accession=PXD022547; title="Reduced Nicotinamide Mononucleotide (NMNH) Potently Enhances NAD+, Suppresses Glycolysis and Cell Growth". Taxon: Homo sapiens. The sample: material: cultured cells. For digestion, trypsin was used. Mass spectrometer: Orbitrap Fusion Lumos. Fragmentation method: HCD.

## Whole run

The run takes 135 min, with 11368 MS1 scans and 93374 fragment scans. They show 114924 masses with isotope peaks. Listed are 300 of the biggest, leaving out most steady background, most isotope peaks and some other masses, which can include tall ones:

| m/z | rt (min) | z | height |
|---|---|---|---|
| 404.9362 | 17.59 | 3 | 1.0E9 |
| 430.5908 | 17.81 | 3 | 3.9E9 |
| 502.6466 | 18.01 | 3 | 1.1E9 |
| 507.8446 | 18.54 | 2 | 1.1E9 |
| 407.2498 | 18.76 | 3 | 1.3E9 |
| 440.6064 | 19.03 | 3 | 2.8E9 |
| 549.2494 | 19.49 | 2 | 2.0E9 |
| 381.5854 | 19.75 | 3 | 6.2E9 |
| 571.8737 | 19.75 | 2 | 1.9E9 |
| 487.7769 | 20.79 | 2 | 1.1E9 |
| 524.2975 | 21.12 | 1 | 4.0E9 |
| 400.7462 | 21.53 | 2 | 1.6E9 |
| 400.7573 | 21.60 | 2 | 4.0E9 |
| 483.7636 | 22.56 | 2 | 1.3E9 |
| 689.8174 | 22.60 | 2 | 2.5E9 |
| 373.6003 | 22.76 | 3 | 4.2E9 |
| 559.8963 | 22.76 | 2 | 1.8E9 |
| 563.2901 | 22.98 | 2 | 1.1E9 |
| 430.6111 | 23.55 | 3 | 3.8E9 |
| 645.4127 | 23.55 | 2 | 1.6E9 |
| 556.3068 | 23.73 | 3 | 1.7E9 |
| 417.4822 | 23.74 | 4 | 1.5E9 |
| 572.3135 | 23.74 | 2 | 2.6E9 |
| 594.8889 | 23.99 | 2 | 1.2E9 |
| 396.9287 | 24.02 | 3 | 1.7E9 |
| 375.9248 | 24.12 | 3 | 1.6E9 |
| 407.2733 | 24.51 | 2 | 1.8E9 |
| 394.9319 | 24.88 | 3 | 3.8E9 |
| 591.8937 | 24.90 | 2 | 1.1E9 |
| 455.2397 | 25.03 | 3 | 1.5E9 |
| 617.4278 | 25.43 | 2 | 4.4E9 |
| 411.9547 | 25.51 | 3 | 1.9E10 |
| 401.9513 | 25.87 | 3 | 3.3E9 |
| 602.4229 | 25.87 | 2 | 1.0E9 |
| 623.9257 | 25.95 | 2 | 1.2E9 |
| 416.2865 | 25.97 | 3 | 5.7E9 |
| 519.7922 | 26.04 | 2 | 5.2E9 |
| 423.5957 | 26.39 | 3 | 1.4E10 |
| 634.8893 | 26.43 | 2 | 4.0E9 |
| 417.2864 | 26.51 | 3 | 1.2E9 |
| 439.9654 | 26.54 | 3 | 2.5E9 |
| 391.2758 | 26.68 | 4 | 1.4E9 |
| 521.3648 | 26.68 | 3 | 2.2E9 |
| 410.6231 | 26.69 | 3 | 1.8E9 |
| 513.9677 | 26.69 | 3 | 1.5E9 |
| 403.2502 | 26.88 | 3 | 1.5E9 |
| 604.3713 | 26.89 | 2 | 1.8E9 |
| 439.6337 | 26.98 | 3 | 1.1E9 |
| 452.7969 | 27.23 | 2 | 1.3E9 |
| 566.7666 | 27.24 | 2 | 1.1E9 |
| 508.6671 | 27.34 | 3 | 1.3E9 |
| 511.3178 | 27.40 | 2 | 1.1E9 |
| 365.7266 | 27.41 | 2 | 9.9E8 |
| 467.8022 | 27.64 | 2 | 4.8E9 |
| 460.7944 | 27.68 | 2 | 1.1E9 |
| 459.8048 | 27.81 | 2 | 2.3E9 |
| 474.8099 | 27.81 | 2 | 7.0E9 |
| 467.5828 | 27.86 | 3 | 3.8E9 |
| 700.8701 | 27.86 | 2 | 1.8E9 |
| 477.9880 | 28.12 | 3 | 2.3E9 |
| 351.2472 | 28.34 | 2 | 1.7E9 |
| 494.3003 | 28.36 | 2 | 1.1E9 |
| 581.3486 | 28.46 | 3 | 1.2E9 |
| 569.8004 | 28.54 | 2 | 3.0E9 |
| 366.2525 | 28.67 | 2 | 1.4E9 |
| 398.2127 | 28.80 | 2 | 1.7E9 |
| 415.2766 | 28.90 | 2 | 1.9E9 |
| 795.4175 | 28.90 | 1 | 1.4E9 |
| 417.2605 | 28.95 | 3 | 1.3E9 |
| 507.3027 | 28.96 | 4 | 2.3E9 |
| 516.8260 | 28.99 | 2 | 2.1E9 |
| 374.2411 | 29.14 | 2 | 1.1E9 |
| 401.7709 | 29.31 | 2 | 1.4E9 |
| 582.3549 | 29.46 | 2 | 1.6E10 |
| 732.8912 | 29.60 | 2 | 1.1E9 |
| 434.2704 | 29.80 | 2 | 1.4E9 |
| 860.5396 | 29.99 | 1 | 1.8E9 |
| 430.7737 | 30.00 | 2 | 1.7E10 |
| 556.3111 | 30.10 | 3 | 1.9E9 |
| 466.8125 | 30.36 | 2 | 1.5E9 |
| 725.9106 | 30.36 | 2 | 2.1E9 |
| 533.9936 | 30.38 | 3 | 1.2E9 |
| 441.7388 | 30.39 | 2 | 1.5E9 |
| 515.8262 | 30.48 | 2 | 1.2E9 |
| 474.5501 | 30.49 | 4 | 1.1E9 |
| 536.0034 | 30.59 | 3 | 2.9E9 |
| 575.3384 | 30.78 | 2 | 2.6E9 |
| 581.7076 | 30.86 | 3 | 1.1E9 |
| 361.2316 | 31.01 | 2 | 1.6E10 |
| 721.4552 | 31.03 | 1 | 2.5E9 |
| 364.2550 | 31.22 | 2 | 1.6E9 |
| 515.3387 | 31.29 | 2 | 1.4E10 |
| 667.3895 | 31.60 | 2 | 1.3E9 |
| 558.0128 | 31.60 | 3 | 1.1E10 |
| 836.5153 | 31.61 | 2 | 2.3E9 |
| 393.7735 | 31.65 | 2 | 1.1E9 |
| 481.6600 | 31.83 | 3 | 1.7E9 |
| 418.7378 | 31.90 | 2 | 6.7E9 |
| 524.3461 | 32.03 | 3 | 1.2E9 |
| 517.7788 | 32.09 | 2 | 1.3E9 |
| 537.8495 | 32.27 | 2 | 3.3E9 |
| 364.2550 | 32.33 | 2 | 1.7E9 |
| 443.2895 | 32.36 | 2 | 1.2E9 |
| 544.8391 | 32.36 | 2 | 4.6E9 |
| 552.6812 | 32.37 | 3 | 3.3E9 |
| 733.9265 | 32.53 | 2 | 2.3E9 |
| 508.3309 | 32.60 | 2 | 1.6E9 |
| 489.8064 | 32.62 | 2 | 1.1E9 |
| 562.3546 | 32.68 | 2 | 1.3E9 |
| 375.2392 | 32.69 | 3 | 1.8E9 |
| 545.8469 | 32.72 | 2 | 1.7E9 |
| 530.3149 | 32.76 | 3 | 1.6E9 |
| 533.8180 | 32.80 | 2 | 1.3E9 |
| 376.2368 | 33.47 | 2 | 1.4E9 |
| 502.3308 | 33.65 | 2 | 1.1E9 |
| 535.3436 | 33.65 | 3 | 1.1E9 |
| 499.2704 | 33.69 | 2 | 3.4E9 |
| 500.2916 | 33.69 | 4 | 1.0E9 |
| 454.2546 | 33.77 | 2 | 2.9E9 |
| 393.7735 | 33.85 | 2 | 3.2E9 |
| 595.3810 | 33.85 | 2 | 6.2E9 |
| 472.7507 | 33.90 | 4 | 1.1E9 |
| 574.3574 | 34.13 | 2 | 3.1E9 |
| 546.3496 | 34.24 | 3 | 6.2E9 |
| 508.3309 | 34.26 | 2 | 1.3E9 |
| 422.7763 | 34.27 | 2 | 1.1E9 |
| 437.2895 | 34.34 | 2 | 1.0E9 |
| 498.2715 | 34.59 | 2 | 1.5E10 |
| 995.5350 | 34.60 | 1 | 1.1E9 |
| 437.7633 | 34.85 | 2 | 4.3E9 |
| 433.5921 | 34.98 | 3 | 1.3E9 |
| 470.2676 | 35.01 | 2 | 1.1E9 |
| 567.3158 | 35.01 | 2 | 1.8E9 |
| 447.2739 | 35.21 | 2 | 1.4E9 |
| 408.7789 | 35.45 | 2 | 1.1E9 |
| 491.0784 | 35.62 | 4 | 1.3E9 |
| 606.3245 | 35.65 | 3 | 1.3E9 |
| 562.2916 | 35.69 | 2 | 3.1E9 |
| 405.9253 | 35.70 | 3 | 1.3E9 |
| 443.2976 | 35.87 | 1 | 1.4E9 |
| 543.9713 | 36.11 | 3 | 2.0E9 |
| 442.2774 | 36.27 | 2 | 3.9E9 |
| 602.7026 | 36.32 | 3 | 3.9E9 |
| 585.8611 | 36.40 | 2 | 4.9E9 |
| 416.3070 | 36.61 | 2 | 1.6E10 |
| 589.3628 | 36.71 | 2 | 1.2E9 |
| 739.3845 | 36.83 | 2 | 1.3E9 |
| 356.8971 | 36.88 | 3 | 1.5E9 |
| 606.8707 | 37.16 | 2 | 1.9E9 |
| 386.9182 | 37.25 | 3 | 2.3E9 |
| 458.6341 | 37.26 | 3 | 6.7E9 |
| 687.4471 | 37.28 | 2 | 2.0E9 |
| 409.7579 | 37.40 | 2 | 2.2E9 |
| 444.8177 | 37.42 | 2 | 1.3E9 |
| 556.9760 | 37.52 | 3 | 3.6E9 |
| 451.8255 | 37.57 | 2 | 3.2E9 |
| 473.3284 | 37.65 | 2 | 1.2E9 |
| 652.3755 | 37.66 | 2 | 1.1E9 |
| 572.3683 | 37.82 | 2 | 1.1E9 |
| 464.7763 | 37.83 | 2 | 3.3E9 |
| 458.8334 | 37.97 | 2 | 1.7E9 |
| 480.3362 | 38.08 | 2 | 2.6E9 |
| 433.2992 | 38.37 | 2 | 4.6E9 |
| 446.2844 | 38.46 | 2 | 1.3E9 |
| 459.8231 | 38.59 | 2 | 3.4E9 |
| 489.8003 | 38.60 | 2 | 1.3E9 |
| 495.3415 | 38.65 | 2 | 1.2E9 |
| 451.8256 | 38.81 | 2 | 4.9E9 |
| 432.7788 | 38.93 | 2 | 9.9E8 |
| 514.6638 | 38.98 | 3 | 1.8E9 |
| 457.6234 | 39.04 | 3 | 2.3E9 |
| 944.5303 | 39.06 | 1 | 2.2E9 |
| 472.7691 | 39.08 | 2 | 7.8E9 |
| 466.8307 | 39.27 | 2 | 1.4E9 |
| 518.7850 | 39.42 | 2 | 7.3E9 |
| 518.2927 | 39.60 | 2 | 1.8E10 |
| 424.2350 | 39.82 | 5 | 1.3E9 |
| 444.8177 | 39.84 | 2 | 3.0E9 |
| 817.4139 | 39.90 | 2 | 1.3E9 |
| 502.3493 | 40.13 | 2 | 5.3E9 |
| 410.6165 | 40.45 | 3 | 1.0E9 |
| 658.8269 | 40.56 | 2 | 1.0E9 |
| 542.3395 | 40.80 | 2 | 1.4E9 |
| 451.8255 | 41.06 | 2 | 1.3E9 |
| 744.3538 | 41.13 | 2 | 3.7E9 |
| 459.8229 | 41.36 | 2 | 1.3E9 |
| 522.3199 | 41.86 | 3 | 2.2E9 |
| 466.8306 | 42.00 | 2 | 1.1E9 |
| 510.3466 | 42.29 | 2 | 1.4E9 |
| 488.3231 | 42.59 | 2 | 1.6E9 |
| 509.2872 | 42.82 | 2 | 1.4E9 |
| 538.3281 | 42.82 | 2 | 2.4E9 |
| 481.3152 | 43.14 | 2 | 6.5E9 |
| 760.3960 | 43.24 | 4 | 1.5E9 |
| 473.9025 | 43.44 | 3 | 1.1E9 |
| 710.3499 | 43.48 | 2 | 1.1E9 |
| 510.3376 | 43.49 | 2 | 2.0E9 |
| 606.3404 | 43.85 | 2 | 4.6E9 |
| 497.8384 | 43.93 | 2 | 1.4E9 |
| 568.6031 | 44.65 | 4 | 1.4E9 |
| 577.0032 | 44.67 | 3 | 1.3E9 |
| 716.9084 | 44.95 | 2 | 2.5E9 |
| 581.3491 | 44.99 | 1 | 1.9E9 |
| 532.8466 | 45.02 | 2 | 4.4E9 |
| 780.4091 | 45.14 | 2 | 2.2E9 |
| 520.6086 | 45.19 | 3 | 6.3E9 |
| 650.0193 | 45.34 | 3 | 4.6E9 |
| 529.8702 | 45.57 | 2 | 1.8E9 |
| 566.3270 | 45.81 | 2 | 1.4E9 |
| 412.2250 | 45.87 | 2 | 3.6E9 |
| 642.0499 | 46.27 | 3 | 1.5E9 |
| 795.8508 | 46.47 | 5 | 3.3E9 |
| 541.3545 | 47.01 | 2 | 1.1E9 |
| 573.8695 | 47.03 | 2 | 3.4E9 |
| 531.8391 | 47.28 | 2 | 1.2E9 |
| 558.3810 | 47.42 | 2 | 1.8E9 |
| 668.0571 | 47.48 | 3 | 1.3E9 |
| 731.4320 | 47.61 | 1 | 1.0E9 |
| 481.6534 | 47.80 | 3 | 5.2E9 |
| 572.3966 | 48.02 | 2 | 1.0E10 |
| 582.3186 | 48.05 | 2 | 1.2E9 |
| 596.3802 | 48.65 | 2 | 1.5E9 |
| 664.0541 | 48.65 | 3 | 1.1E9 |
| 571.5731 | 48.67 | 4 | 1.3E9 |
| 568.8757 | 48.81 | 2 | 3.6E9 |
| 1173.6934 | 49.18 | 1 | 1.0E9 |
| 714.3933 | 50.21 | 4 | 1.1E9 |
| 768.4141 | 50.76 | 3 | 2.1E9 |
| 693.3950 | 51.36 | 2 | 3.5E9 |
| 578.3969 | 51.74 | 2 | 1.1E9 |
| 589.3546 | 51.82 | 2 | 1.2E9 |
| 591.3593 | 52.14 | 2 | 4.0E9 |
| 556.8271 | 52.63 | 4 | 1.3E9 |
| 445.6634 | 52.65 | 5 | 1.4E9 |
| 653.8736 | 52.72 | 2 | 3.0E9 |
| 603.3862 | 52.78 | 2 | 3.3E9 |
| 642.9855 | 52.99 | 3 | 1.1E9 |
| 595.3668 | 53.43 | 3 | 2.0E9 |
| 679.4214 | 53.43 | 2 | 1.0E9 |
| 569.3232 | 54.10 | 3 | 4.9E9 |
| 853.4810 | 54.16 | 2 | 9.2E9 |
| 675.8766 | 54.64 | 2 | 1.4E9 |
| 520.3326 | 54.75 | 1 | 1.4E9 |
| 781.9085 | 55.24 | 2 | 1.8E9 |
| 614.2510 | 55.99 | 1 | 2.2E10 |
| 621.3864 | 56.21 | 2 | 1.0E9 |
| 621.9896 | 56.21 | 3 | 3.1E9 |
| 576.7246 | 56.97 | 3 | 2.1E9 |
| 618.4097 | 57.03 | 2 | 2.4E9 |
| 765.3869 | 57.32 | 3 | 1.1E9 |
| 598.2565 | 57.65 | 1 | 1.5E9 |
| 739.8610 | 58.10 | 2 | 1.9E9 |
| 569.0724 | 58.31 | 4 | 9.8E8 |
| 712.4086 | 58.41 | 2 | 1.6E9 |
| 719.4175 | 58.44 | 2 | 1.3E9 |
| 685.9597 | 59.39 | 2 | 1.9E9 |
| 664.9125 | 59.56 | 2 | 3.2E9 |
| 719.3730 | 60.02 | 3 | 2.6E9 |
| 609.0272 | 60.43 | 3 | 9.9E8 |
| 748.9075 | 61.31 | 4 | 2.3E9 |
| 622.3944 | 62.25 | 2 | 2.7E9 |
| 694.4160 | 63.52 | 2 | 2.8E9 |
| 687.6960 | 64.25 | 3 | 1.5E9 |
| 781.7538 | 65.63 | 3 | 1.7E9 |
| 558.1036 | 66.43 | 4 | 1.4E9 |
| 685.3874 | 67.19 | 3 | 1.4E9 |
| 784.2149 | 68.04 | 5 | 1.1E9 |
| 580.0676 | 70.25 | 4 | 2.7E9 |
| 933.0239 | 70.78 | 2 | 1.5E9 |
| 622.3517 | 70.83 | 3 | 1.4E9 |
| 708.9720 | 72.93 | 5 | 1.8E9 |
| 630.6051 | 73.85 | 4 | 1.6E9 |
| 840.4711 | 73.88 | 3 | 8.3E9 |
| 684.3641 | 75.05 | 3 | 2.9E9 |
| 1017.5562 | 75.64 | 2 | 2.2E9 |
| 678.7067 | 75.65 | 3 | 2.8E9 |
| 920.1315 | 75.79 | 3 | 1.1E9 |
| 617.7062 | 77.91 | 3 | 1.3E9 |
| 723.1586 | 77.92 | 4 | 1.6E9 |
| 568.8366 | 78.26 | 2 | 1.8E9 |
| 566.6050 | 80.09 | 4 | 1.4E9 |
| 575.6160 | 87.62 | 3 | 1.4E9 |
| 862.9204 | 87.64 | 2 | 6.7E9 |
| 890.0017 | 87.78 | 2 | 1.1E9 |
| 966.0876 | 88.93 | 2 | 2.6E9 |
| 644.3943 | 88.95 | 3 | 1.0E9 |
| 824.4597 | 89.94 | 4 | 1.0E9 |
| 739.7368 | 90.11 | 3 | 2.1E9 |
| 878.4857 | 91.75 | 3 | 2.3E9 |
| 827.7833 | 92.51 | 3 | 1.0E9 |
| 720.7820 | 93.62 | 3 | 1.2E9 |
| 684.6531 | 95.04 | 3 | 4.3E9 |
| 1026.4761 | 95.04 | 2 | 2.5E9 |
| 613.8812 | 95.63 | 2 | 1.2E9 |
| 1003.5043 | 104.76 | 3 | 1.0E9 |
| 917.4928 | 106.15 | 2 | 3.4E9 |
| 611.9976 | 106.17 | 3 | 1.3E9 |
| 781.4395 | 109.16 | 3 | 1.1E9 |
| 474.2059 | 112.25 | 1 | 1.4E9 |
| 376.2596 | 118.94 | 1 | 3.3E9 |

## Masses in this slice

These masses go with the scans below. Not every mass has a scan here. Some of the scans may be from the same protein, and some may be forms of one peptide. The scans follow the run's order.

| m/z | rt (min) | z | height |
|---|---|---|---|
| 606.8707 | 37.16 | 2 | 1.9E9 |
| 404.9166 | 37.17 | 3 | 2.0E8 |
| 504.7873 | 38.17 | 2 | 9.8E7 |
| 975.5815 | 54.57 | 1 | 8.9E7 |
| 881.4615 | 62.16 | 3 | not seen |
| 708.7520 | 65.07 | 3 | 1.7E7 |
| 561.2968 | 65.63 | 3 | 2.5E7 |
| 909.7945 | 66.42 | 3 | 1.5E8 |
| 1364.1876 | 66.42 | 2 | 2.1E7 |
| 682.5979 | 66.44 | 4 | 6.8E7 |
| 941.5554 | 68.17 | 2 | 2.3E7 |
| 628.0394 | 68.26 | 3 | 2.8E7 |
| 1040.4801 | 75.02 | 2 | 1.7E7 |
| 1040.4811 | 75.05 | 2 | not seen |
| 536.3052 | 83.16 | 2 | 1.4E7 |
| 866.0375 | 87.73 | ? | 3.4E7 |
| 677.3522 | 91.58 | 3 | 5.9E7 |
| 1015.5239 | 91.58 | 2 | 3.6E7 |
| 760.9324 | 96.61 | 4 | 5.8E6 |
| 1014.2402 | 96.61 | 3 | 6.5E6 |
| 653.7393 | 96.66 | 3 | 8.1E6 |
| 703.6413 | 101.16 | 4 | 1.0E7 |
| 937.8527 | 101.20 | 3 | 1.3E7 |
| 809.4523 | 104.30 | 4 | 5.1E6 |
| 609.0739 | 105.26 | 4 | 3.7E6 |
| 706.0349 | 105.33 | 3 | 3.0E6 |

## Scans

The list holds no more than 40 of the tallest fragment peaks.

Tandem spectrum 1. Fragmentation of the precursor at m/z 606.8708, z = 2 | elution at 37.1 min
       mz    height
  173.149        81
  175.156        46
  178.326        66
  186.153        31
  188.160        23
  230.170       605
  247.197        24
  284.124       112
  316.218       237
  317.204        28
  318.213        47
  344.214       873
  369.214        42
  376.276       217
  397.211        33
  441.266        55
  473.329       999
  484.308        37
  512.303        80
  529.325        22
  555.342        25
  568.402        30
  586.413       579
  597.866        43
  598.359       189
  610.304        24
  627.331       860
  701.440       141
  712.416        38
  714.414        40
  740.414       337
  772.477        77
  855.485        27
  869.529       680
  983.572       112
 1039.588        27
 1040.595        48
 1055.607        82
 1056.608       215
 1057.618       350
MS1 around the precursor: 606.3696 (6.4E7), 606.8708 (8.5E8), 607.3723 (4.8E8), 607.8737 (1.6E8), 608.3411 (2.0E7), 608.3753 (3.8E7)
Explained peaks: y2 = 473.329, b1 = 344.214, b4 = 627.331, y6 = 869.529, intact tag = 230.170, y3 = 586.413, b5 = 740.414, a1 = 316.218, y1 = 376.276, precursor-NH3^2 = 598.359, y4 = 701.440, internal PAD = 284.124, b3 = 512.303, y5 = 772.477, b2 = 441.266, precursor-H2O^2 = 597.866, a5 = 712.416, a3 = 484.308, internal PADL = 397.211, y3-H2O = 568.402, b4-NH3 = 610.304
Putative peptide: [TMT6plex]-NPADLPK[TMT6plex] (99%)

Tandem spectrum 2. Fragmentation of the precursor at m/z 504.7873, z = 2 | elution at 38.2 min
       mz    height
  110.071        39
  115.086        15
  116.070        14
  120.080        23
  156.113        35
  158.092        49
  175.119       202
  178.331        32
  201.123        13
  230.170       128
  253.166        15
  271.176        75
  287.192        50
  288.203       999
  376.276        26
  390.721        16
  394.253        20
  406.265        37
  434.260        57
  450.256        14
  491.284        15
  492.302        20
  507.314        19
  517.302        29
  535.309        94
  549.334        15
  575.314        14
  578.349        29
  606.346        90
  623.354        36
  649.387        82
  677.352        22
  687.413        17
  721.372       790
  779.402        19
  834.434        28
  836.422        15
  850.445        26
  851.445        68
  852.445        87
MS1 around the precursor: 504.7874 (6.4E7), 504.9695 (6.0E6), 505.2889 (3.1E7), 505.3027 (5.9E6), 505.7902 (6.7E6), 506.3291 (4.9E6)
Explained peaks: y2 = 288.203, b5 = 721.372, y1 = 175.119, intact tag = 230.170, b3 = 535.309, b4 = 606.346, y2-NH3 = 271.176, b2 = 434.260, b1 = 287.192, y1-NH3 = 158.092, a2 = 406.265, a4 = 578.349, b3-H2O = 517.302, imm F = 120.080, a3 = 507.314, y5 = 575.314
Putative peptide: [TMT6plex]-GFTADLR (99%)

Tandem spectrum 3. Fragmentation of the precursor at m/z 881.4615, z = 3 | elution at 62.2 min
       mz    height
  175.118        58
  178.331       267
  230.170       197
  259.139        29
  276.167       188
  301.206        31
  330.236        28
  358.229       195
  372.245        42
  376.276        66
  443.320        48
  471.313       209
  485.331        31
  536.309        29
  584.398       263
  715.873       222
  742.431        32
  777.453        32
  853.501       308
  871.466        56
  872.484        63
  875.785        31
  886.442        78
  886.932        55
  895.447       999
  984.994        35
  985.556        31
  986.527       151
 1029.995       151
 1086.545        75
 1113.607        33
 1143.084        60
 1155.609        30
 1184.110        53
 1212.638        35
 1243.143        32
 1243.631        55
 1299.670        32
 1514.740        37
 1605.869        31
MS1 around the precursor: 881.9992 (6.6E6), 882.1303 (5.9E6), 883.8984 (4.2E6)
Explained peaks: y16^2 = 895.447, b6 = 853.501, b3 = 584.398, y13^2 = 715.873, b2 = 471.313, intact tag = 230.170, b1 = 358.229, y2 = 276.167, y19^2 = 1029.995, y9 = 986.527, y16-H2O^2 = 886.442, y20^2 = 1086.545, y21^2 = 1143.084, y1 = 175.118, y8-H2O = 871.466, y16-NH3^2 = 886.932, b20^2 = 1184.110, a2 = 443.320, b16^2 = 984.994, b9 = 1212.638, y12-NH3 = 1299.670, precursor-NH3^3 = 875.785, y2-NH3 = 259.139, a1 = 330.236
Putative peptide: [TMT6plex]-QILPGDPFDNSSRPSQVVAETR (90%)

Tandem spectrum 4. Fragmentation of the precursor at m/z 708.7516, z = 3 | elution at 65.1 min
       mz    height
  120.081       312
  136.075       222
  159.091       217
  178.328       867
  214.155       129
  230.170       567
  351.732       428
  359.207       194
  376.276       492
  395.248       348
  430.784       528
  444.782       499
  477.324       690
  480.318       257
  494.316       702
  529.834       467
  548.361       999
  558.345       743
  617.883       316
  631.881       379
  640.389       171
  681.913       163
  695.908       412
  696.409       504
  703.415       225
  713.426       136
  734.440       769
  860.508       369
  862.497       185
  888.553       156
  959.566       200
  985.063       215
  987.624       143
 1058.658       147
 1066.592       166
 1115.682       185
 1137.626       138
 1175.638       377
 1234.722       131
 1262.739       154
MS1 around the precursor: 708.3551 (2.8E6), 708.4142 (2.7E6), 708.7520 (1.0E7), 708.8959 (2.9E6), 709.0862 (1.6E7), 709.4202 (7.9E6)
Explained peaks: y3 = 548.361, y4 = 734.440, b7^2 = 558.345, b5^2 = 494.316, y2 = 477.324, intact tag = 230.170, b9^2 13C = 696.409, b4^2 = 444.782, y1 = 376.276, b6^2 = 529.834, b2^2 = 351.732, b9^2 = 695.908, b8^2 = 631.881, b3^2 = 395.248, imm F = 120.081, imm W = 159.091, y4-NH3^2 = 359.207, b7 = 1115.682, y5 = 862.497, y7 = 1066.592, b4 = 888.553, b6 = 1058.658, b5 = 987.624, y8 = 1137.626
Putative peptide: [TMT6plex]-K[TMT6plex]DSVVAGFQWATK[TMT6plex] (99%)

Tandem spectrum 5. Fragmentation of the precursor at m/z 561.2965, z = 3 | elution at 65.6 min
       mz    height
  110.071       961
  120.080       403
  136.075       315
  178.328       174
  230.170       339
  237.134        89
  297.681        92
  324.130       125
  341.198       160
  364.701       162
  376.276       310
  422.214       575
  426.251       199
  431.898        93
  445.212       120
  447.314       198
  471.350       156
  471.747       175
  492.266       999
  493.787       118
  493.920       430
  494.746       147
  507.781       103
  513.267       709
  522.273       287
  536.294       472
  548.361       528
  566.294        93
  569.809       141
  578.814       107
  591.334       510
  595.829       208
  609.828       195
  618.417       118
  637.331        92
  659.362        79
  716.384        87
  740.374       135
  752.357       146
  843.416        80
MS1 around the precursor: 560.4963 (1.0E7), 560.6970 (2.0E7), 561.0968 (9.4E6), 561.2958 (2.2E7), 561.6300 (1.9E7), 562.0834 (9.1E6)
Explained peaks: b2 = 492.266, imm H = 110.071, b7-H2O^2 = 513.267, b5^2 = 422.214, b3 = 591.334, imm F = 120.080, intact tag = 230.170, b7^2 = 522.273, b6^2 = 471.747, b4^2 = 364.701, b8-H2O^2 = 569.809, b11^2 = 740.374, internal HAD = 324.130, b8^2 = 578.814, internal VH = 237.134, b5 = 843.416
Putative peptide: [TMT6plex]-FDVHDVTLHADAI (99%)

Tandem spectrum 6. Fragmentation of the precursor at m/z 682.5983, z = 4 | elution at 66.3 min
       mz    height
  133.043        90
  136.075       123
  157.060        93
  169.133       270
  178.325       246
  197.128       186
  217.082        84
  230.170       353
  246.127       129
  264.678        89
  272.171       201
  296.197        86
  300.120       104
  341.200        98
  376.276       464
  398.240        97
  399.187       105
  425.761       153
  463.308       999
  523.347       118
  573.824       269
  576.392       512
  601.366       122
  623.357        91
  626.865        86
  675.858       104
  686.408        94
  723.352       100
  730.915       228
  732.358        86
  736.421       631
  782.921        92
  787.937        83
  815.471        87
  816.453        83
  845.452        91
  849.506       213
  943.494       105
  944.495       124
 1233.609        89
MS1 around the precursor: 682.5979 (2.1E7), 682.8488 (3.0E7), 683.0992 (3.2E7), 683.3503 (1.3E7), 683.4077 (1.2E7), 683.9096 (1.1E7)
Explained peaks: y2 = 463.308, y4 = 736.421, y3 = 576.392, y1 = 376.276, intact tag = 230.170, internal PV-CO = 169.133, y5 = 849.506, internal PV = 197.128, imm Y = 136.075, b4 = 399.187, b3 = 300.120, imm C(cam) = 133.043, b11 = 1233.609, internal PVV = 296.197, internal SE = 217.082
Putative peptide: SDPVVSYRETVSEESNVLC[Carbamidomethyl]LSK[TMT6plex] (90%)

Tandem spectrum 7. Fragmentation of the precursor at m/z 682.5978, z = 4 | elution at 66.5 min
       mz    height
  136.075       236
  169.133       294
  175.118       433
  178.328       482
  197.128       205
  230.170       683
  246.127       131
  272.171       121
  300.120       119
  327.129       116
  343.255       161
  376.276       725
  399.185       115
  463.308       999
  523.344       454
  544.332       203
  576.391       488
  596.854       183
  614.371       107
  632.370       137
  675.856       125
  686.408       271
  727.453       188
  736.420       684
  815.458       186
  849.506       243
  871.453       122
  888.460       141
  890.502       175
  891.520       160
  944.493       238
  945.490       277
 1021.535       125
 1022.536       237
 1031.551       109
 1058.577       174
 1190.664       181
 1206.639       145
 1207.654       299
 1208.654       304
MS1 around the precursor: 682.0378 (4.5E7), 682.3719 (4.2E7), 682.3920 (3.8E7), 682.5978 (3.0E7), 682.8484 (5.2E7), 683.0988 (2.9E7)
Same precursor as scan 6 and at about the same time. Recurring here: scan 6's b3, b4, y1, y2, y3, y4 and y5.
Explained peaks: y2 = 463.308, y1 = 376.276, y4 = 736.420, intact tag = 230.170, y3 = 576.391, y5 = 849.506, imm Y = 136.075, b3 = 300.120, b4 = 399.185
Putative peptide: SDPVVSYRETVSEESNVLC[Carbamidomethyl]LSK[TMT6plex] (90%)

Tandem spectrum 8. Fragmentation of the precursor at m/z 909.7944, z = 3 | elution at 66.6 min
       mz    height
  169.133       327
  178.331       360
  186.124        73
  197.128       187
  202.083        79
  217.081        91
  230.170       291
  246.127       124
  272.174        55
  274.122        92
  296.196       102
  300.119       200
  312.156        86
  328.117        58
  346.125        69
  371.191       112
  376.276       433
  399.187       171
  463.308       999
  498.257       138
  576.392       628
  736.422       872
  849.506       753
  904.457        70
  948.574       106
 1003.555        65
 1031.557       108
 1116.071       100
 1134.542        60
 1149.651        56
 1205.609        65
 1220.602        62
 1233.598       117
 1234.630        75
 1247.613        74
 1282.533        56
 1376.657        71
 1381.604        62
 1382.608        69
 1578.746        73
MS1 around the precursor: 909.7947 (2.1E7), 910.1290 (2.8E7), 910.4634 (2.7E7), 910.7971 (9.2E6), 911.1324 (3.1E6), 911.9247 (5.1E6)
Same neutral mass as scan 7, in a different charge state and at about the same time. Shared peaks include scan 7's b3, b4, y1, y2, y3, y4 and y5.
Explained peaks: y2 = 463.308, y4 = 736.422, y5 = 849.506, y3 = 576.392, y1 = 376.276, internal PV-CO = 169.133, intact tag = 230.170, b3 = 300.119, internal PV = 197.128, b4 = 399.187, b5 = 498.257, internal LC[Carbamidomethyl]-CO = 246.127, a4 = 371.191, y6 = 948.574, internal PVV = 296.196, internal LC[Carbamidomethyl] = 274.122, internal SE = 217.081, internal DPV = 312.156, internal SN = 202.083, b8 = 904.457, internal SEE = 346.125, b10 = 1134.542, y8 = 1149.651
Putative peptide: SDPVVSYRETVSEESNVLC[Carbamidomethyl]LSK[TMT6plex] (99%)

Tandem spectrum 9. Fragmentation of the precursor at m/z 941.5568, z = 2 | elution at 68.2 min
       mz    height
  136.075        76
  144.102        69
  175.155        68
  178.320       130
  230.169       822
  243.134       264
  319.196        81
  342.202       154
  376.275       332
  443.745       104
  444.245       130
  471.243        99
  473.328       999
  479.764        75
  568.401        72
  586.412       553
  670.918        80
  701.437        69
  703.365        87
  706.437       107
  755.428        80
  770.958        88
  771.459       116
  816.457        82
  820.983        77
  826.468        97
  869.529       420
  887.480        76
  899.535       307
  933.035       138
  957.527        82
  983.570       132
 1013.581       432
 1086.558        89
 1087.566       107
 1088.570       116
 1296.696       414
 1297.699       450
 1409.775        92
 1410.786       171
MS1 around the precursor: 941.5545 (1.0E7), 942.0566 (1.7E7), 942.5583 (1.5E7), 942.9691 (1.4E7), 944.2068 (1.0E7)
Relative to scan 1, this peptide measures about 669.37 Da heavier. The peaks in common include that scan's y1, y2, y3, y4 and y6. Moved by the same mass: that scan's b1 to 1013.581 (b7 here), b4 to 1296.696 (b10 here), b5 to 1409.775 (b11 here).
Explained peaks: y2 = 473.328, intact tag = 230.169, y3 = 586.412, b10 13C = 1297.699, b7 = 1013.581, y6 = 869.529, b10 = 1296.696, y1 = 376.275, b6 = 899.535, precursor-NH3^2 = 933.035, y7 = 983.570, b11 = 1409.775, y3-H2O = 568.401, y4 = 701.437
Putative peptide: [TMT6plex]-VAVEAK[Lactyl]NPADLPK[TMT6plex] (70%); alternatively another sequence or form (30%)

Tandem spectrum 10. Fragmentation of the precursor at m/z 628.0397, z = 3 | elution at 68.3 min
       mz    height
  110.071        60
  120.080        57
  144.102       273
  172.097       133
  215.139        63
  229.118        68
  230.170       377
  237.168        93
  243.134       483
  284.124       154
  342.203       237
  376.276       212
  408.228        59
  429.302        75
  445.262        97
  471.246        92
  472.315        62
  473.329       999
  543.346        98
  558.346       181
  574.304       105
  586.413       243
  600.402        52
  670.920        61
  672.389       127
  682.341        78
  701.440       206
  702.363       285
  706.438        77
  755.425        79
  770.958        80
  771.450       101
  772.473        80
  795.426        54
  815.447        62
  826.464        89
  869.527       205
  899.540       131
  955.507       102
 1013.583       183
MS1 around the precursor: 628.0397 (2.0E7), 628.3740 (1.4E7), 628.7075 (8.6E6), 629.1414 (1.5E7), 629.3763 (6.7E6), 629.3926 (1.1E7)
Compared with scan 1, the neutral mass is about 669.37 Da heavier. Recurring here: scan 1's y1, y2, y3, y4, y5 and y6. Shifted by that mass: that scan's b1 to 1013.583 (b7 here).
Explained peaks: y2 = 473.329, intact tag = 230.170, y3 = 586.413, y1 = 376.276, y4 = 701.440, y6 = 869.527, b7 = 1013.583, internal PAD = 284.124, b6 = 899.540, y2^2 = 237.168, y5 = 772.473
Putative peptide: [TMT6plex]-VAVEAK[Lactyl]NPADLPK[TMT6plex] (55%); alternatively another sequence or form (45%)

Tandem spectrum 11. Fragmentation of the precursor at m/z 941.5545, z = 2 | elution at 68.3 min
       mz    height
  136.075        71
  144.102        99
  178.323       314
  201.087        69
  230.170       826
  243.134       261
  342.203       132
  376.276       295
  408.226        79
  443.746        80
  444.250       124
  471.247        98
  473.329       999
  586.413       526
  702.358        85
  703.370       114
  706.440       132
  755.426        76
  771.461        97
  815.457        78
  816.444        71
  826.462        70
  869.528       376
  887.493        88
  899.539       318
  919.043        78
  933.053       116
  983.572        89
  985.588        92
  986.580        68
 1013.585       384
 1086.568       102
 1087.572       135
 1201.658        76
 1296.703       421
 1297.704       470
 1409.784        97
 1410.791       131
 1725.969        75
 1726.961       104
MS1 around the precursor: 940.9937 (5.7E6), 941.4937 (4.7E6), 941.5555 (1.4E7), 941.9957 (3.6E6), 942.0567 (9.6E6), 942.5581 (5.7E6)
Explained peaks: y2 = 473.329, intact tag = 230.170, y3 = 586.413, b10 13C = 1297.704, b10 = 1296.703, b7 = 1013.585, y6 = 869.528, b6 = 899.539, y1 = 376.276, b11 13C = 1410.791, b11 = 1409.784, a7 = 985.588, y7 = 983.572, internal EA = 201.087
Putative peptide: [TMT6plex]-VAVEAK[Lactyl]NPADLPK[TMT6plex] (40%); alternatively another sequence or form (60%)

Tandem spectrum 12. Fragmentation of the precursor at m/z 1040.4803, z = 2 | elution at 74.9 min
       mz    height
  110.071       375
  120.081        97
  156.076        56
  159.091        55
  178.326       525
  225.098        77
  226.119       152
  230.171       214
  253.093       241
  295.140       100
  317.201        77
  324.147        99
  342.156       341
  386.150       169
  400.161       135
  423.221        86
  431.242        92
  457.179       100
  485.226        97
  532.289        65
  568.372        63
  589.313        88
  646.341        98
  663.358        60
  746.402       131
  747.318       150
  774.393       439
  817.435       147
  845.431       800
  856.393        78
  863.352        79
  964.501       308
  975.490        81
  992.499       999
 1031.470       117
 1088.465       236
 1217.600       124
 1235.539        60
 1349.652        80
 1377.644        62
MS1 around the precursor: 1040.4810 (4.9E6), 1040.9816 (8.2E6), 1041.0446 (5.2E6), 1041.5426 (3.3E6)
Explained peaks: b8 = 992.499, b7 = 845.431, b6 = 774.393, imm H = 110.071, y2 = 342.156, a8 = 964.501, internal DH = 253.093, y8 = 1088.465, intact tag = 230.171, internal PQC[Carbamidomethyl] = 386.150, internal PQ = 226.119, a7 = 817.435, internal FDH = 400.161, a6 = 746.402, b10 = 1217.600, precursor-H2O^2 = 1031.470, y3 = 457.179, y2-H2O = 324.147, b5 = 646.341, imm F = 120.081, b2 = 431.242, b4 = 589.313, b8-NH3 = 975.490, a11 = 1349.652, y6 = 863.352, internal DH-CO = 225.098, b1 = 317.201, b3 = 532.289, b11 = 1377.644, y9 = 1235.539, imm W = 159.091
Putative peptide: [TMT6plex]-SNTGGQAFPQC[Carbamidomethyl]VFDHW (99%)

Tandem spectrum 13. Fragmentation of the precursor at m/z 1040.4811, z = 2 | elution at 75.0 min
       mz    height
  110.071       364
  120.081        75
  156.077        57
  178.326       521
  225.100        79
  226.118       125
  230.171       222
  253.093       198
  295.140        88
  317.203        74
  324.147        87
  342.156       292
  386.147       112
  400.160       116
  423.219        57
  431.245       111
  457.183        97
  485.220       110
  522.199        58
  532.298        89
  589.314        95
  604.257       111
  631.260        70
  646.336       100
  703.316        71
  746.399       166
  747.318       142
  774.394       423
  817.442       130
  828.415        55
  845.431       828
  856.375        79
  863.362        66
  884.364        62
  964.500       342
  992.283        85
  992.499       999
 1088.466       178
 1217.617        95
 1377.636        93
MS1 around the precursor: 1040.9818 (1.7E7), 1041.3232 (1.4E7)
Same precursor as scan 12 and at about the same time. Recurring here: scan 12's b6, b7, b8, b10, b11, y2, y3 and y8.
Explained peaks: b8 = 992.499, b7 = 845.431, b6 = 774.394, imm H = 110.071, a8 = 964.500, y2 = 342.156, intact tag = 230.171, internal DH = 253.093, y8 = 1088.466, a6 = 746.399, internal PQC[Carbamidomethyl]VFD = 747.318, a7 = 817.442, internal PQ = 226.118, internal FDH = 400.160, internal PQC[Carbamidomethyl] = 386.147, b2 = 431.245, y4 = 604.257, internal PQC[Carbamidomethyl]V = 485.220, b5 = 646.336, y3 = 457.183, b4 = 589.314, b10 = 1217.617, b11 = 1377.636, b3 = 532.298, y2-H2O = 324.147, internal DH-CO = 225.100, imm F = 120.081, b1 = 317.203, y5 = 703.316, internal C[Carbamidomethyl]VFD = 522.199
Putative peptide: [TMT6plex]-SNTGGQAFPQC[Carbamidomethyl]VFDHW (99%)

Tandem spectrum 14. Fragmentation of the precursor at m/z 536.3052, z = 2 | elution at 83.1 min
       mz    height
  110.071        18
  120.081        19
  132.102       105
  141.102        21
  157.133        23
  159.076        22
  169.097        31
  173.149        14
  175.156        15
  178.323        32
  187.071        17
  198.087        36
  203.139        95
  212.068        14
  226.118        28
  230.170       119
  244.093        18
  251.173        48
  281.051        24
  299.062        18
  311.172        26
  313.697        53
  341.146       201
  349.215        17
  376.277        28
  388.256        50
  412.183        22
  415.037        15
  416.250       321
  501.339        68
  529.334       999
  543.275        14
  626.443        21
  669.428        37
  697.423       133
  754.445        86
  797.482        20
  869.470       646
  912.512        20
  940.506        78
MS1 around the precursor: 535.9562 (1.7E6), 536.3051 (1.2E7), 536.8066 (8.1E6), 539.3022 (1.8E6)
Explained peaks: b2 = 529.334, b6 = 869.470, b1 = 416.250, internal PAGD = 341.146, b4 = 697.423, intact tag = 230.170, y1 = 132.102, y2 = 203.139, b5 = 754.445, b7 = 940.506, a2 = 501.339, a1 = 388.256, a4 = 669.428, internal PA = 169.097, internal PAG = 226.118, internal DA-CO = 159.076, internal PAGDA = 412.183, internal PA-CO = 141.102, a7 = 912.512, internal AGD = 244.093, internal DA = 187.071, y6 = 543.275
Putative peptide: [TMT6plex]-WLPAGDAL (99%)

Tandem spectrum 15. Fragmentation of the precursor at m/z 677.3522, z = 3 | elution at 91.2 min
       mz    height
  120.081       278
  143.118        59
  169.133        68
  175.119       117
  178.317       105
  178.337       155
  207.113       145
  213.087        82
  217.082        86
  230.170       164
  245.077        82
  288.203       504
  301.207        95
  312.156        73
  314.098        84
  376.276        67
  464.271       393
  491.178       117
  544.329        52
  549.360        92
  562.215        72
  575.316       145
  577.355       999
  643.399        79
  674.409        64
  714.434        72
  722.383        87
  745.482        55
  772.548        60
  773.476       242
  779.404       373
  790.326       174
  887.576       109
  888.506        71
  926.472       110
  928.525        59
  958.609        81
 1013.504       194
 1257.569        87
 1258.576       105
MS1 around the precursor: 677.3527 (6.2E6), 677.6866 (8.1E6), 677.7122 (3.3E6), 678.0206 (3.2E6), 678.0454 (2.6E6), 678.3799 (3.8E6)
Compared with scan 2, this peptide measures about 1021.47 Da heavier. Shared peaks include that scan's y1, y2 and y5.
Explained peaks: b3 = 577.355, y2 = 288.203, b2 = 464.271, y7 = 779.404, imm F = 120.081, b5 = 773.476, y9 = 1013.504, intact tag = 230.170, y5 = 575.316, y1 = 175.119, y8 = 926.472, y11 13C = 1258.576, b1 = 301.207, a3 = 549.360, y6 = 722.383, y11 = 1257.569, internal ES = 217.082, internal N[Deamidated]E = 245.077, internal PVN[Deamidated] = 312.156, b6 = 888.506, b4 = 674.409, a5 = 745.482
Putative peptide: [TMT6plex]-AYLPVN[Deamidated]ESFGFTADLR (99%)

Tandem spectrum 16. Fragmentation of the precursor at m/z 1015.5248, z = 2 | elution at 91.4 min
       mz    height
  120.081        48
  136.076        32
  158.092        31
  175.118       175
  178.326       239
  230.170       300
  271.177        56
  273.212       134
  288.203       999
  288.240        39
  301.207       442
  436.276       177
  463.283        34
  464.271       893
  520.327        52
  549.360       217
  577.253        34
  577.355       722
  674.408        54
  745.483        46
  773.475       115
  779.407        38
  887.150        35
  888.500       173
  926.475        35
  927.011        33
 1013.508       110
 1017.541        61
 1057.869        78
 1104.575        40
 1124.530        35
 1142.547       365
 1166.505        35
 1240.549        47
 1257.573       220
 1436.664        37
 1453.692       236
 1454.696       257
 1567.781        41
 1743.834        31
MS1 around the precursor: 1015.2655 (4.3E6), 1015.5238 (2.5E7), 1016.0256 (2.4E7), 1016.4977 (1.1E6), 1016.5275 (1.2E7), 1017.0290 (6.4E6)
Same neutral mass as scan 15, at another charge and at about the same time. The peaks in common include scan 15's b5, b6, y1, y2, y7, y8, y9 and y11.
Explained peaks: y2 = 288.203, b2 = 464.271, b3 = 577.355, b1 = 301.207, y10 = 1142.547, intact tag = 230.170, y13 13C = 1454.696, y13 = 1453.692, y11 = 1257.573, a3 = 549.360, a2 = 436.276, y1 = 175.118, b6 = 888.500, a1 = 273.212, b5 = 773.475, y9 = 1013.508, b7 = 1017.541, y2-NH3 = 271.177, b4 = 674.408, imm F = 120.081, y11-NH3 = 1240.549, a5 = 745.483, b8 = 1104.575, y7 = 779.407, y13-NH3 = 1436.664, y8 = 926.475, y10-H2O = 1124.530, imm Y = 136.076, y1-NH3 = 158.092
Putative peptide: [TMT6plex]-AYLPVN[Deamidated]ESFGFTADLR (99%)

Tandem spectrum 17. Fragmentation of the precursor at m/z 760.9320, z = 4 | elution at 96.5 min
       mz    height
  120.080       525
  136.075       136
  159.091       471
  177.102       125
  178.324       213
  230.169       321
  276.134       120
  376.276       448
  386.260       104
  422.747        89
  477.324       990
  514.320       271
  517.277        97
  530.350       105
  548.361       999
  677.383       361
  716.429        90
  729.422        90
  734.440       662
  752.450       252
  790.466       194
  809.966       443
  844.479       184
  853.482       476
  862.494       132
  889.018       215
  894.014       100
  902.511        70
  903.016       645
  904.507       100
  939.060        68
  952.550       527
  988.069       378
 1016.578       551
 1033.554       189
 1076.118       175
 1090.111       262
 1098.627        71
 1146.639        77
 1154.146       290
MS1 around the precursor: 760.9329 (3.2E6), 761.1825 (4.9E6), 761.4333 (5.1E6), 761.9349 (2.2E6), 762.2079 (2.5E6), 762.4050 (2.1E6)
Relative to scan 4, the neutral mass is about 916.47 Da heavier. Shared peaks include that scan's y1, y2, y3, y4 and y5. Moved by the same mass, divided by the ion's charge: that scan's b2^2 to 809.966 (b10^2 here), b3^2 to 853.482 (b11^2 here), b4^2 to 903.016 (b12^2 here), b5^2 to 952.550 (b13^2 here), b6^2 to 988.069 (b14^2 here).
Explained peaks: y3 = 548.361, y2 = 477.324, y4 = 734.440, b12^2 = 903.016, b15^2 = 1016.578, b13^2 = 952.550, imm F = 120.080, b11^2 = 853.482, imm W = 159.091, y1 = 376.276, b10^2 = 809.966, b14^2 = 988.069, b4 = 677.383, intact tag = 230.169, b17^2 = 1154.146, b3 = 514.320, b16^2 = 1090.111, b9^2 = 752.450, b5 = 790.466, b7 = 1033.554, imm Y = 136.075, y5 = 862.494, internal FQ = 276.134, y3-H2O = 530.350, b2 = 386.260, b12-H2O^2 = 894.014, b6 = 904.507, y4-H2O = 716.429, y5-H2O^2 = 422.747, b8 = 1146.639
Putative peptide: [TMT6plex]-GVQYLNEIK[TMT6plex]DSVVAGFQWATK[TMT6plex] (99%)

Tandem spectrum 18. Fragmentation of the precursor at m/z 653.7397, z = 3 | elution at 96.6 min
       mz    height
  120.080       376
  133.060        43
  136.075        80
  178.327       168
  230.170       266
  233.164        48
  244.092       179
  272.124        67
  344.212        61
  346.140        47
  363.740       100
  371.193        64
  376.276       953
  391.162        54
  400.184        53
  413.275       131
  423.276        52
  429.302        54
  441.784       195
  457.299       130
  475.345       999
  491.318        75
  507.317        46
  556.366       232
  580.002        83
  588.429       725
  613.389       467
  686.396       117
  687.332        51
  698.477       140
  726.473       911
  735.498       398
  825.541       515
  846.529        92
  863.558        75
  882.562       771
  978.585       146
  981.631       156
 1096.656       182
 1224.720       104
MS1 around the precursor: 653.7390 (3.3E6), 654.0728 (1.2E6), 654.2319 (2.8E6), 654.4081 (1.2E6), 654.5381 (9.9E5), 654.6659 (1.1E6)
Explained peaks: y2 = 475.345, y1 = 376.276, b5 = 726.473, b7 = 882.562, y3 = 588.429, b6 = 825.541, b4 = 613.389, y4 = 735.498, imm F = 120.080, intact tag = 230.170, b3 = 556.366, b9 = 1096.656, internal DQ = 244.092, b8 = 981.631, y6 = 978.585, a5 = 698.477, b2 = 457.299, b10 = 1224.720, y5-NH3 = 846.529, y5 = 863.558, internal GVD = 272.124, internal VGVD = 371.193, b1 = 344.212, a2 = 429.302, internal DQF = 391.162, internal GVDQ = 400.184
Putative peptide: [TMT6plex]-NIVGLVGVDQFLVK[TMT6plex] (99%)

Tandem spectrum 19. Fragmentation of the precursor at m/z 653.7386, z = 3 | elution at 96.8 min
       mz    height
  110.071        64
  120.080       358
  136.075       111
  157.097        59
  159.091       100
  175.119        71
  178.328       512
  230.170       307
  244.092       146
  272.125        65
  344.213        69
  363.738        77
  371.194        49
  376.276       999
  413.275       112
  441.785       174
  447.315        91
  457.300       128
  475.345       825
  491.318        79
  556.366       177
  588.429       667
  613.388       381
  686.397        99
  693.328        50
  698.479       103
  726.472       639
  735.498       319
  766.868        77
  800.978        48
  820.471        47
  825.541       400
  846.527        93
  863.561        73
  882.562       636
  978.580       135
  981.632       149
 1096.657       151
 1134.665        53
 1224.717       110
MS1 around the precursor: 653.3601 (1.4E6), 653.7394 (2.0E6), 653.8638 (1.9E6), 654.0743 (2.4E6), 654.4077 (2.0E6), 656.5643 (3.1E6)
Same precursor as scan 18 and at about the same time. Recurring here: scan 18's b9, b10, y1, y2, y3, y4, y5 and y6.
Explained peaks: y1 = 376.276, y2 = 475.345, y3 = 588.429, b5 = 726.472, b7 = 882.562, b6 = 825.541, b4 = 613.388, imm F = 120.080, y4 = 735.498, intact tag = 230.170, b3 = 556.366, b9 = 1096.657, b8 = 981.632, internal DQ = 244.092, y6 = 978.580, b2 = 457.300, b10 = 1224.717, a5 = 698.479, y5-NH3 = 846.527, y5 = 863.561, b1 = 344.213, internal GVD = 272.125, internal VG = 157.097, y8 = 1134.665, internal VGVD = 371.194
Putative peptide: [TMT6plex]-NIVGLVGVDQFLVK[TMT6plex] (99%)

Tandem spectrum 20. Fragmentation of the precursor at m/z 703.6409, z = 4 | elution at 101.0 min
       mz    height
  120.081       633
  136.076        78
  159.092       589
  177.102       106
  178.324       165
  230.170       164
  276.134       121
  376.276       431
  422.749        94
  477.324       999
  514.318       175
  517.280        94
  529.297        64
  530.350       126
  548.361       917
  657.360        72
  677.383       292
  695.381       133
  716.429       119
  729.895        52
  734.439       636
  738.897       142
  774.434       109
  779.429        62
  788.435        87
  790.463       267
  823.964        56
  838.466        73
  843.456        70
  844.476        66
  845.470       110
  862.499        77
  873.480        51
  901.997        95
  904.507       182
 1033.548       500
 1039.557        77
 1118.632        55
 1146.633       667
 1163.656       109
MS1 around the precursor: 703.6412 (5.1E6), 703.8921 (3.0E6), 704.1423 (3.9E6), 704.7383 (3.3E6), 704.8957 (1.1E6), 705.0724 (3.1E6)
Compared with scan 17, the neutral mass is about 229.16 Da lighter. Shared peaks include that scan's y1, y2, y3, y4 and y5. Shifted by that mass, divided by the ion's charge: that scan's b10^2 to 695.381, b11^2 to 738.897, b12^2 to 788.435, b14^2 to 873.480, b15^2 to 901.997.
Explained peaks: y2 = 477.324, y3 = 548.361, y4 = 734.439, imm F = 120.081, imm W = 159.092, y1 = 376.276, intact tag = 230.170, b11^2 = 738.897, b10^2 = 695.381, y3-H2O = 530.350, internal FQ = 276.134, y4-H2O = 716.429, y5-NH3 = 845.470, b15^2 = 901.997, y5-H2O^2 = 422.749, b12^2 = 788.435, imm Y = 136.076, b17^2 = 1039.557, y5 = 862.499, b12-H2O^2 = 779.429, b11-H2O^2 = 729.895, b14^2 = 873.480
Putative peptide: GVQYLNEIK[TMT6plex]DSVVAGFQWATK[TMT6plex] (99%)

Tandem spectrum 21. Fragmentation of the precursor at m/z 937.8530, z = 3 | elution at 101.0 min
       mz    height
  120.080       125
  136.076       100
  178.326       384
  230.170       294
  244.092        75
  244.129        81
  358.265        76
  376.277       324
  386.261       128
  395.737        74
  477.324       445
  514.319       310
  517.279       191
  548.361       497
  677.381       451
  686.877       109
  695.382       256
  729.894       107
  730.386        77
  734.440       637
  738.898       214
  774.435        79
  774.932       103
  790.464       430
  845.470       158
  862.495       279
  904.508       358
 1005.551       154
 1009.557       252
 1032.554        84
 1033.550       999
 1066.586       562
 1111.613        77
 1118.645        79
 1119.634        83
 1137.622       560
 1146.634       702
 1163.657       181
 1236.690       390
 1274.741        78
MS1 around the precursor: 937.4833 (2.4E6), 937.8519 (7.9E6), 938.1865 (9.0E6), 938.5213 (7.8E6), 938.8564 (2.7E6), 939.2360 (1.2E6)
Same neutral mass as scan 20, at another charge and at about the same time. Shared peaks include scan 20's b10^2, b11^2, y1, y2, y3, y4 and y5.
Explained peaks: y4 = 734.440, y7 = 1066.586, y8 = 1137.622, y3 = 548.361, y2 = 477.324, y9 = 1236.690, y1 = 376.277, intact tag = 230.170, y5 = 862.495, b10^2 = 695.382, y6 = 1009.557, b11^2 = 738.898, y5-NH3 = 845.470, imm F = 120.080, b10-NH3^2 = 686.877, b11-H2O^2 = 729.894, imm Y = 136.076, b9 = 1274.741, b11-NH3^2 = 730.386, y1-H2O = 358.265, internal NE = 244.092
Putative peptide: GVQYLNEIK[TMT6plex]DSVVAGFQWATK[TMT6plex] (99%)

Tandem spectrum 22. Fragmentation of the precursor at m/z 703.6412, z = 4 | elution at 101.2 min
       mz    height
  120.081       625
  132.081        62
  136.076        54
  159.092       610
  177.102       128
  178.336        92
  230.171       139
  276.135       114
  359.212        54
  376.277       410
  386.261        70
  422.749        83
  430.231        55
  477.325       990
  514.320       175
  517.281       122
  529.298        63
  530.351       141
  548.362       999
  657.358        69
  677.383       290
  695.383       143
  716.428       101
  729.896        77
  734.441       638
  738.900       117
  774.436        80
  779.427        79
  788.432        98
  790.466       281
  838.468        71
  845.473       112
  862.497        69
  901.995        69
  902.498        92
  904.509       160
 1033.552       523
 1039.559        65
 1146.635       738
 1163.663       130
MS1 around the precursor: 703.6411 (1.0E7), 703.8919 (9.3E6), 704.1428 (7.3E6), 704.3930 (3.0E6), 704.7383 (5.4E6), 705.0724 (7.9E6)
The same precursor as scan 20 and at about the same time. The peaks in common include scan 20's b12^2, b15^2, b17^2, y1, y2, y3, y4 and y5.
Explained peaks: y3 = 548.362, y2 = 477.325, y4 = 734.441, imm F = 120.081, imm W = 159.092, y1 = 376.277, b10^2 = 695.383, y3-H2O = 530.351, intact tag = 230.171, b11^2 = 738.900, internal FQ = 276.135, y5-NH3 = 845.473, y4-H2O = 716.428, b12^2 = 788.432, b15^2 13C = 902.498, y5-H2O^2 = 422.749, b12-H2O^2 = 779.427, b11-H2O^2 = 729.896, b15^2 = 901.995, y5 = 862.497, b17^2 = 1039.559, y4-NH3^2 = 359.212, imm Y = 136.076
Putative peptide: GVQYLNEIK[TMT6plex]DSVVAGFQWATK[TMT6plex] (90%)

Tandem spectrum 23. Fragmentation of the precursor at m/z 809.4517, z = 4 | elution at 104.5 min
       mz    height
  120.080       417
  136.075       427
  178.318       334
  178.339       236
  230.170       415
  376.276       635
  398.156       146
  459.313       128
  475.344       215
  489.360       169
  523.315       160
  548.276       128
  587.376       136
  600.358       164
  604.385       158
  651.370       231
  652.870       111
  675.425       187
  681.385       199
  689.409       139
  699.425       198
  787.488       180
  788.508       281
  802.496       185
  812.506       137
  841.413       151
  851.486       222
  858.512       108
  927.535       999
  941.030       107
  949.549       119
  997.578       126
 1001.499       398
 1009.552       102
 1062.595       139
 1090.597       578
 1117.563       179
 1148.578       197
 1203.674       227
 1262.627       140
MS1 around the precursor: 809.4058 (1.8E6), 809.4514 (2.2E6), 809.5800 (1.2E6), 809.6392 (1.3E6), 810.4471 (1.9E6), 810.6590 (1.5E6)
Explained peaks: y1 = 376.276, imm Y = 136.075, imm F = 120.080, intact tag = 230.170, b6 = 802.496, b5 = 689.409, y13^2 = 997.578, b7 = 949.549, y12^2 = 941.030
Putative peptide: [TMT6plex]-STAISLFYELSENDLNFIK[TMT6plex]QSK[TMT6plex] (90%)

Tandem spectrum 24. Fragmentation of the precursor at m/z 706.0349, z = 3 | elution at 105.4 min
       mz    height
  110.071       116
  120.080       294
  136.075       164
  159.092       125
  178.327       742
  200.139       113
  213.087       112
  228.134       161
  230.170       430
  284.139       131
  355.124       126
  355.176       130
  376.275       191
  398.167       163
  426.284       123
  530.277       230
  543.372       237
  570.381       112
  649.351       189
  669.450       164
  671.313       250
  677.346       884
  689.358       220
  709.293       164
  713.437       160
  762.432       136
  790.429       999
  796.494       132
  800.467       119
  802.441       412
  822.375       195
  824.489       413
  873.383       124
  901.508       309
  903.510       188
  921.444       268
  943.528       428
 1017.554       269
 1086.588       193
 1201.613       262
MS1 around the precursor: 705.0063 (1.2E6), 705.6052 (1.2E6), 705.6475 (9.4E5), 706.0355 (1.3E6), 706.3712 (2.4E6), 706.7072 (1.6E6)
Explained peaks: b6 = 790.429, b5 = 677.346, intact tag = 230.170, imm F = 120.080, b8 = 1017.554, y6 = 671.313, b4 = 530.277, a5 = 649.351, b7 = 903.510, a6 = 762.432, y8 = 873.383, imm H = 110.071
Putative peptide: [TMT6plex]-DGAGFLINLIDSPGHVDF (90%)

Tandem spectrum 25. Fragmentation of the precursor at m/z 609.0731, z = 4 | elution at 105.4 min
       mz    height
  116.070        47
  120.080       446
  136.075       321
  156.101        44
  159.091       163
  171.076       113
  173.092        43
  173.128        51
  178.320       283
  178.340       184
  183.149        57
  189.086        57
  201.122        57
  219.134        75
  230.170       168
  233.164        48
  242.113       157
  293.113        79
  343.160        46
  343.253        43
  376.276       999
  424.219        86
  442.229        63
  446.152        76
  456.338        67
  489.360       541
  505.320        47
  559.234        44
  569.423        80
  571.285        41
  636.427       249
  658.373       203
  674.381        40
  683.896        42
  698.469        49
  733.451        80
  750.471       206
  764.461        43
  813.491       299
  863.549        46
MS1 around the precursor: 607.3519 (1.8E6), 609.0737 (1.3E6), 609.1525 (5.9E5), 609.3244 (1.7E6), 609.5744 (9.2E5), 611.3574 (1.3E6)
Explained peaks: y1 = 376.276, y2 = 489.360, imm F = 120.080, imm Y = 136.075, y3 = 636.427, y4 = 750.471, intact tag = 230.170, b3-H2O = 242.113, b2-H2O = 171.076, internal LFY = 424.219, y4-NH3 = 733.451, internal YE = 293.113, internal SEND = 446.152, b5-H2O = 442.229, b2 = 189.086, internal IS = 201.122, internal IS-CO = 173.128, internal NDL = 343.160, y5 = 863.549, internal TA = 173.092
Putative peptide: STAISLFYELSENDLNFIK[TMT6plex] (90%)

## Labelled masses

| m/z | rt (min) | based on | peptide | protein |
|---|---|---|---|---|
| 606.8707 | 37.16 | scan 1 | [TMT6plex]-NPADLPK[TMT6plex] | EEF2 |
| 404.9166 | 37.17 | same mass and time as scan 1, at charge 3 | [TMT6plex]-NPADLPK[TMT6plex] | EEF2 |
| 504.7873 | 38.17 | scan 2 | [TMT6plex]-GFTADLR | EEF2 |
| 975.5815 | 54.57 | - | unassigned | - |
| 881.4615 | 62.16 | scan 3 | [TMT6plex]-QILPGDPFDNSSRPSQVVAETR | EEF2 |
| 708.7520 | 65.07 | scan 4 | [TMT6plex]-K[TMT6plex]DSVVAGFQWATK[TMT6plex] | EEF2 |
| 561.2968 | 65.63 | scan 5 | [TMT6plex]-FDVHDVTLHADAI | EEF2 |
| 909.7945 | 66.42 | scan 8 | SDPVVSYRETVSEESNVLC[Carbamidomethyl]LSK[TMT6plex] | EEF2 |
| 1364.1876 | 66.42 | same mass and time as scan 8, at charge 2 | SDPVVSYRETVSEESNVLC[Carbamidomethyl]LSK[TMT6plex] | EEF2 |
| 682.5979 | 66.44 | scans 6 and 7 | SDPVVSYRETVSEESNVLC[Carbamidomethyl]LSK[TMT6plex] | EEF2 |
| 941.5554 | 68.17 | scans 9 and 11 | [TMT6plex]-VAVEAK[Lactyl]NPADLPK[TMT6plex] (uncertain) | EEF2, if the peptide is right |
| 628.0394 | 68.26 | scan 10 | [TMT6plex]-VAVEAK[Lactyl]NPADLPK[TMT6plex] (uncertain) | EEF2, if the peptide is right |
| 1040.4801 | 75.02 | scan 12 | [TMT6plex]-SNTGGQAFPQC[Carbamidomethyl]VFDHW | EEF2 |
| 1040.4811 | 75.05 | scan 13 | [TMT6plex]-SNTGGQAFPQC[Carbamidomethyl]VFDHW | EEF2 |
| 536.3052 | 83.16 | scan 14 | [TMT6plex]-WLPAGDAL | EEF2 |
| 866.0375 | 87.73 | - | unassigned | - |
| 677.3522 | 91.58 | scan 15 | [TMT6plex]-AYLPVN[Deamidated]ESFGFTADLR | EEF2 |
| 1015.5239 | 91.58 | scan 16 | [TMT6plex]-AYLPVN[Deamidated]ESFGFTADLR | EEF2 |
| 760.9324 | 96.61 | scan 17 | [TMT6plex]-GVQYLNEIK[TMT6plex]DSVVAGFQWATK[TMT6plex] | EEF2 |
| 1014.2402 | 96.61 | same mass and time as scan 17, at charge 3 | [TMT6plex]-GVQYLNEIK[TMT6plex]DSVVAGFQWATK[TMT6plex] | EEF2 |
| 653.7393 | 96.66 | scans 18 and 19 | [TMT6plex]-NIVGLVGVDQFLVK[TMT6plex] | EEF2 |
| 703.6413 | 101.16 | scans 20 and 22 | GVQYLNEIK[TMT6plex]DSVVAGFQWATK[TMT6plex] | EEF2 |
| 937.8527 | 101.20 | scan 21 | GVQYLNEIK[TMT6plex]DSVVAGFQWATK[TMT6plex] | EEF2 |
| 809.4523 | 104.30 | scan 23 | [TMT6plex]-STAISLFYELSENDLNFIK[TMT6plex]QSK[TMT6plex] | EEF2 |
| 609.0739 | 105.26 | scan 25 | STAISLFYELSENDLNFIK[TMT6plex] | EEF2 |
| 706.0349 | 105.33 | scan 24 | [TMT6plex]-DGAGFLINLIDSPGHVDF | EEF2 |

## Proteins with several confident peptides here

- Scans 1, 2, 3, 4, 5, 6, 7, 8, 12, 13, 14, 15, 16, 17, 18, 19, 20, 21, 22, 23, 24 and 25: 14 peptides of Elongation factor 2 (EEF2, P13639). These scans cover residues 72-111, 343-350, 468-481, 513-519, 573-594, 668-688, 702-714 and 786-839 of its 858 residues. Scans 9, 10 and 11 may belong here too.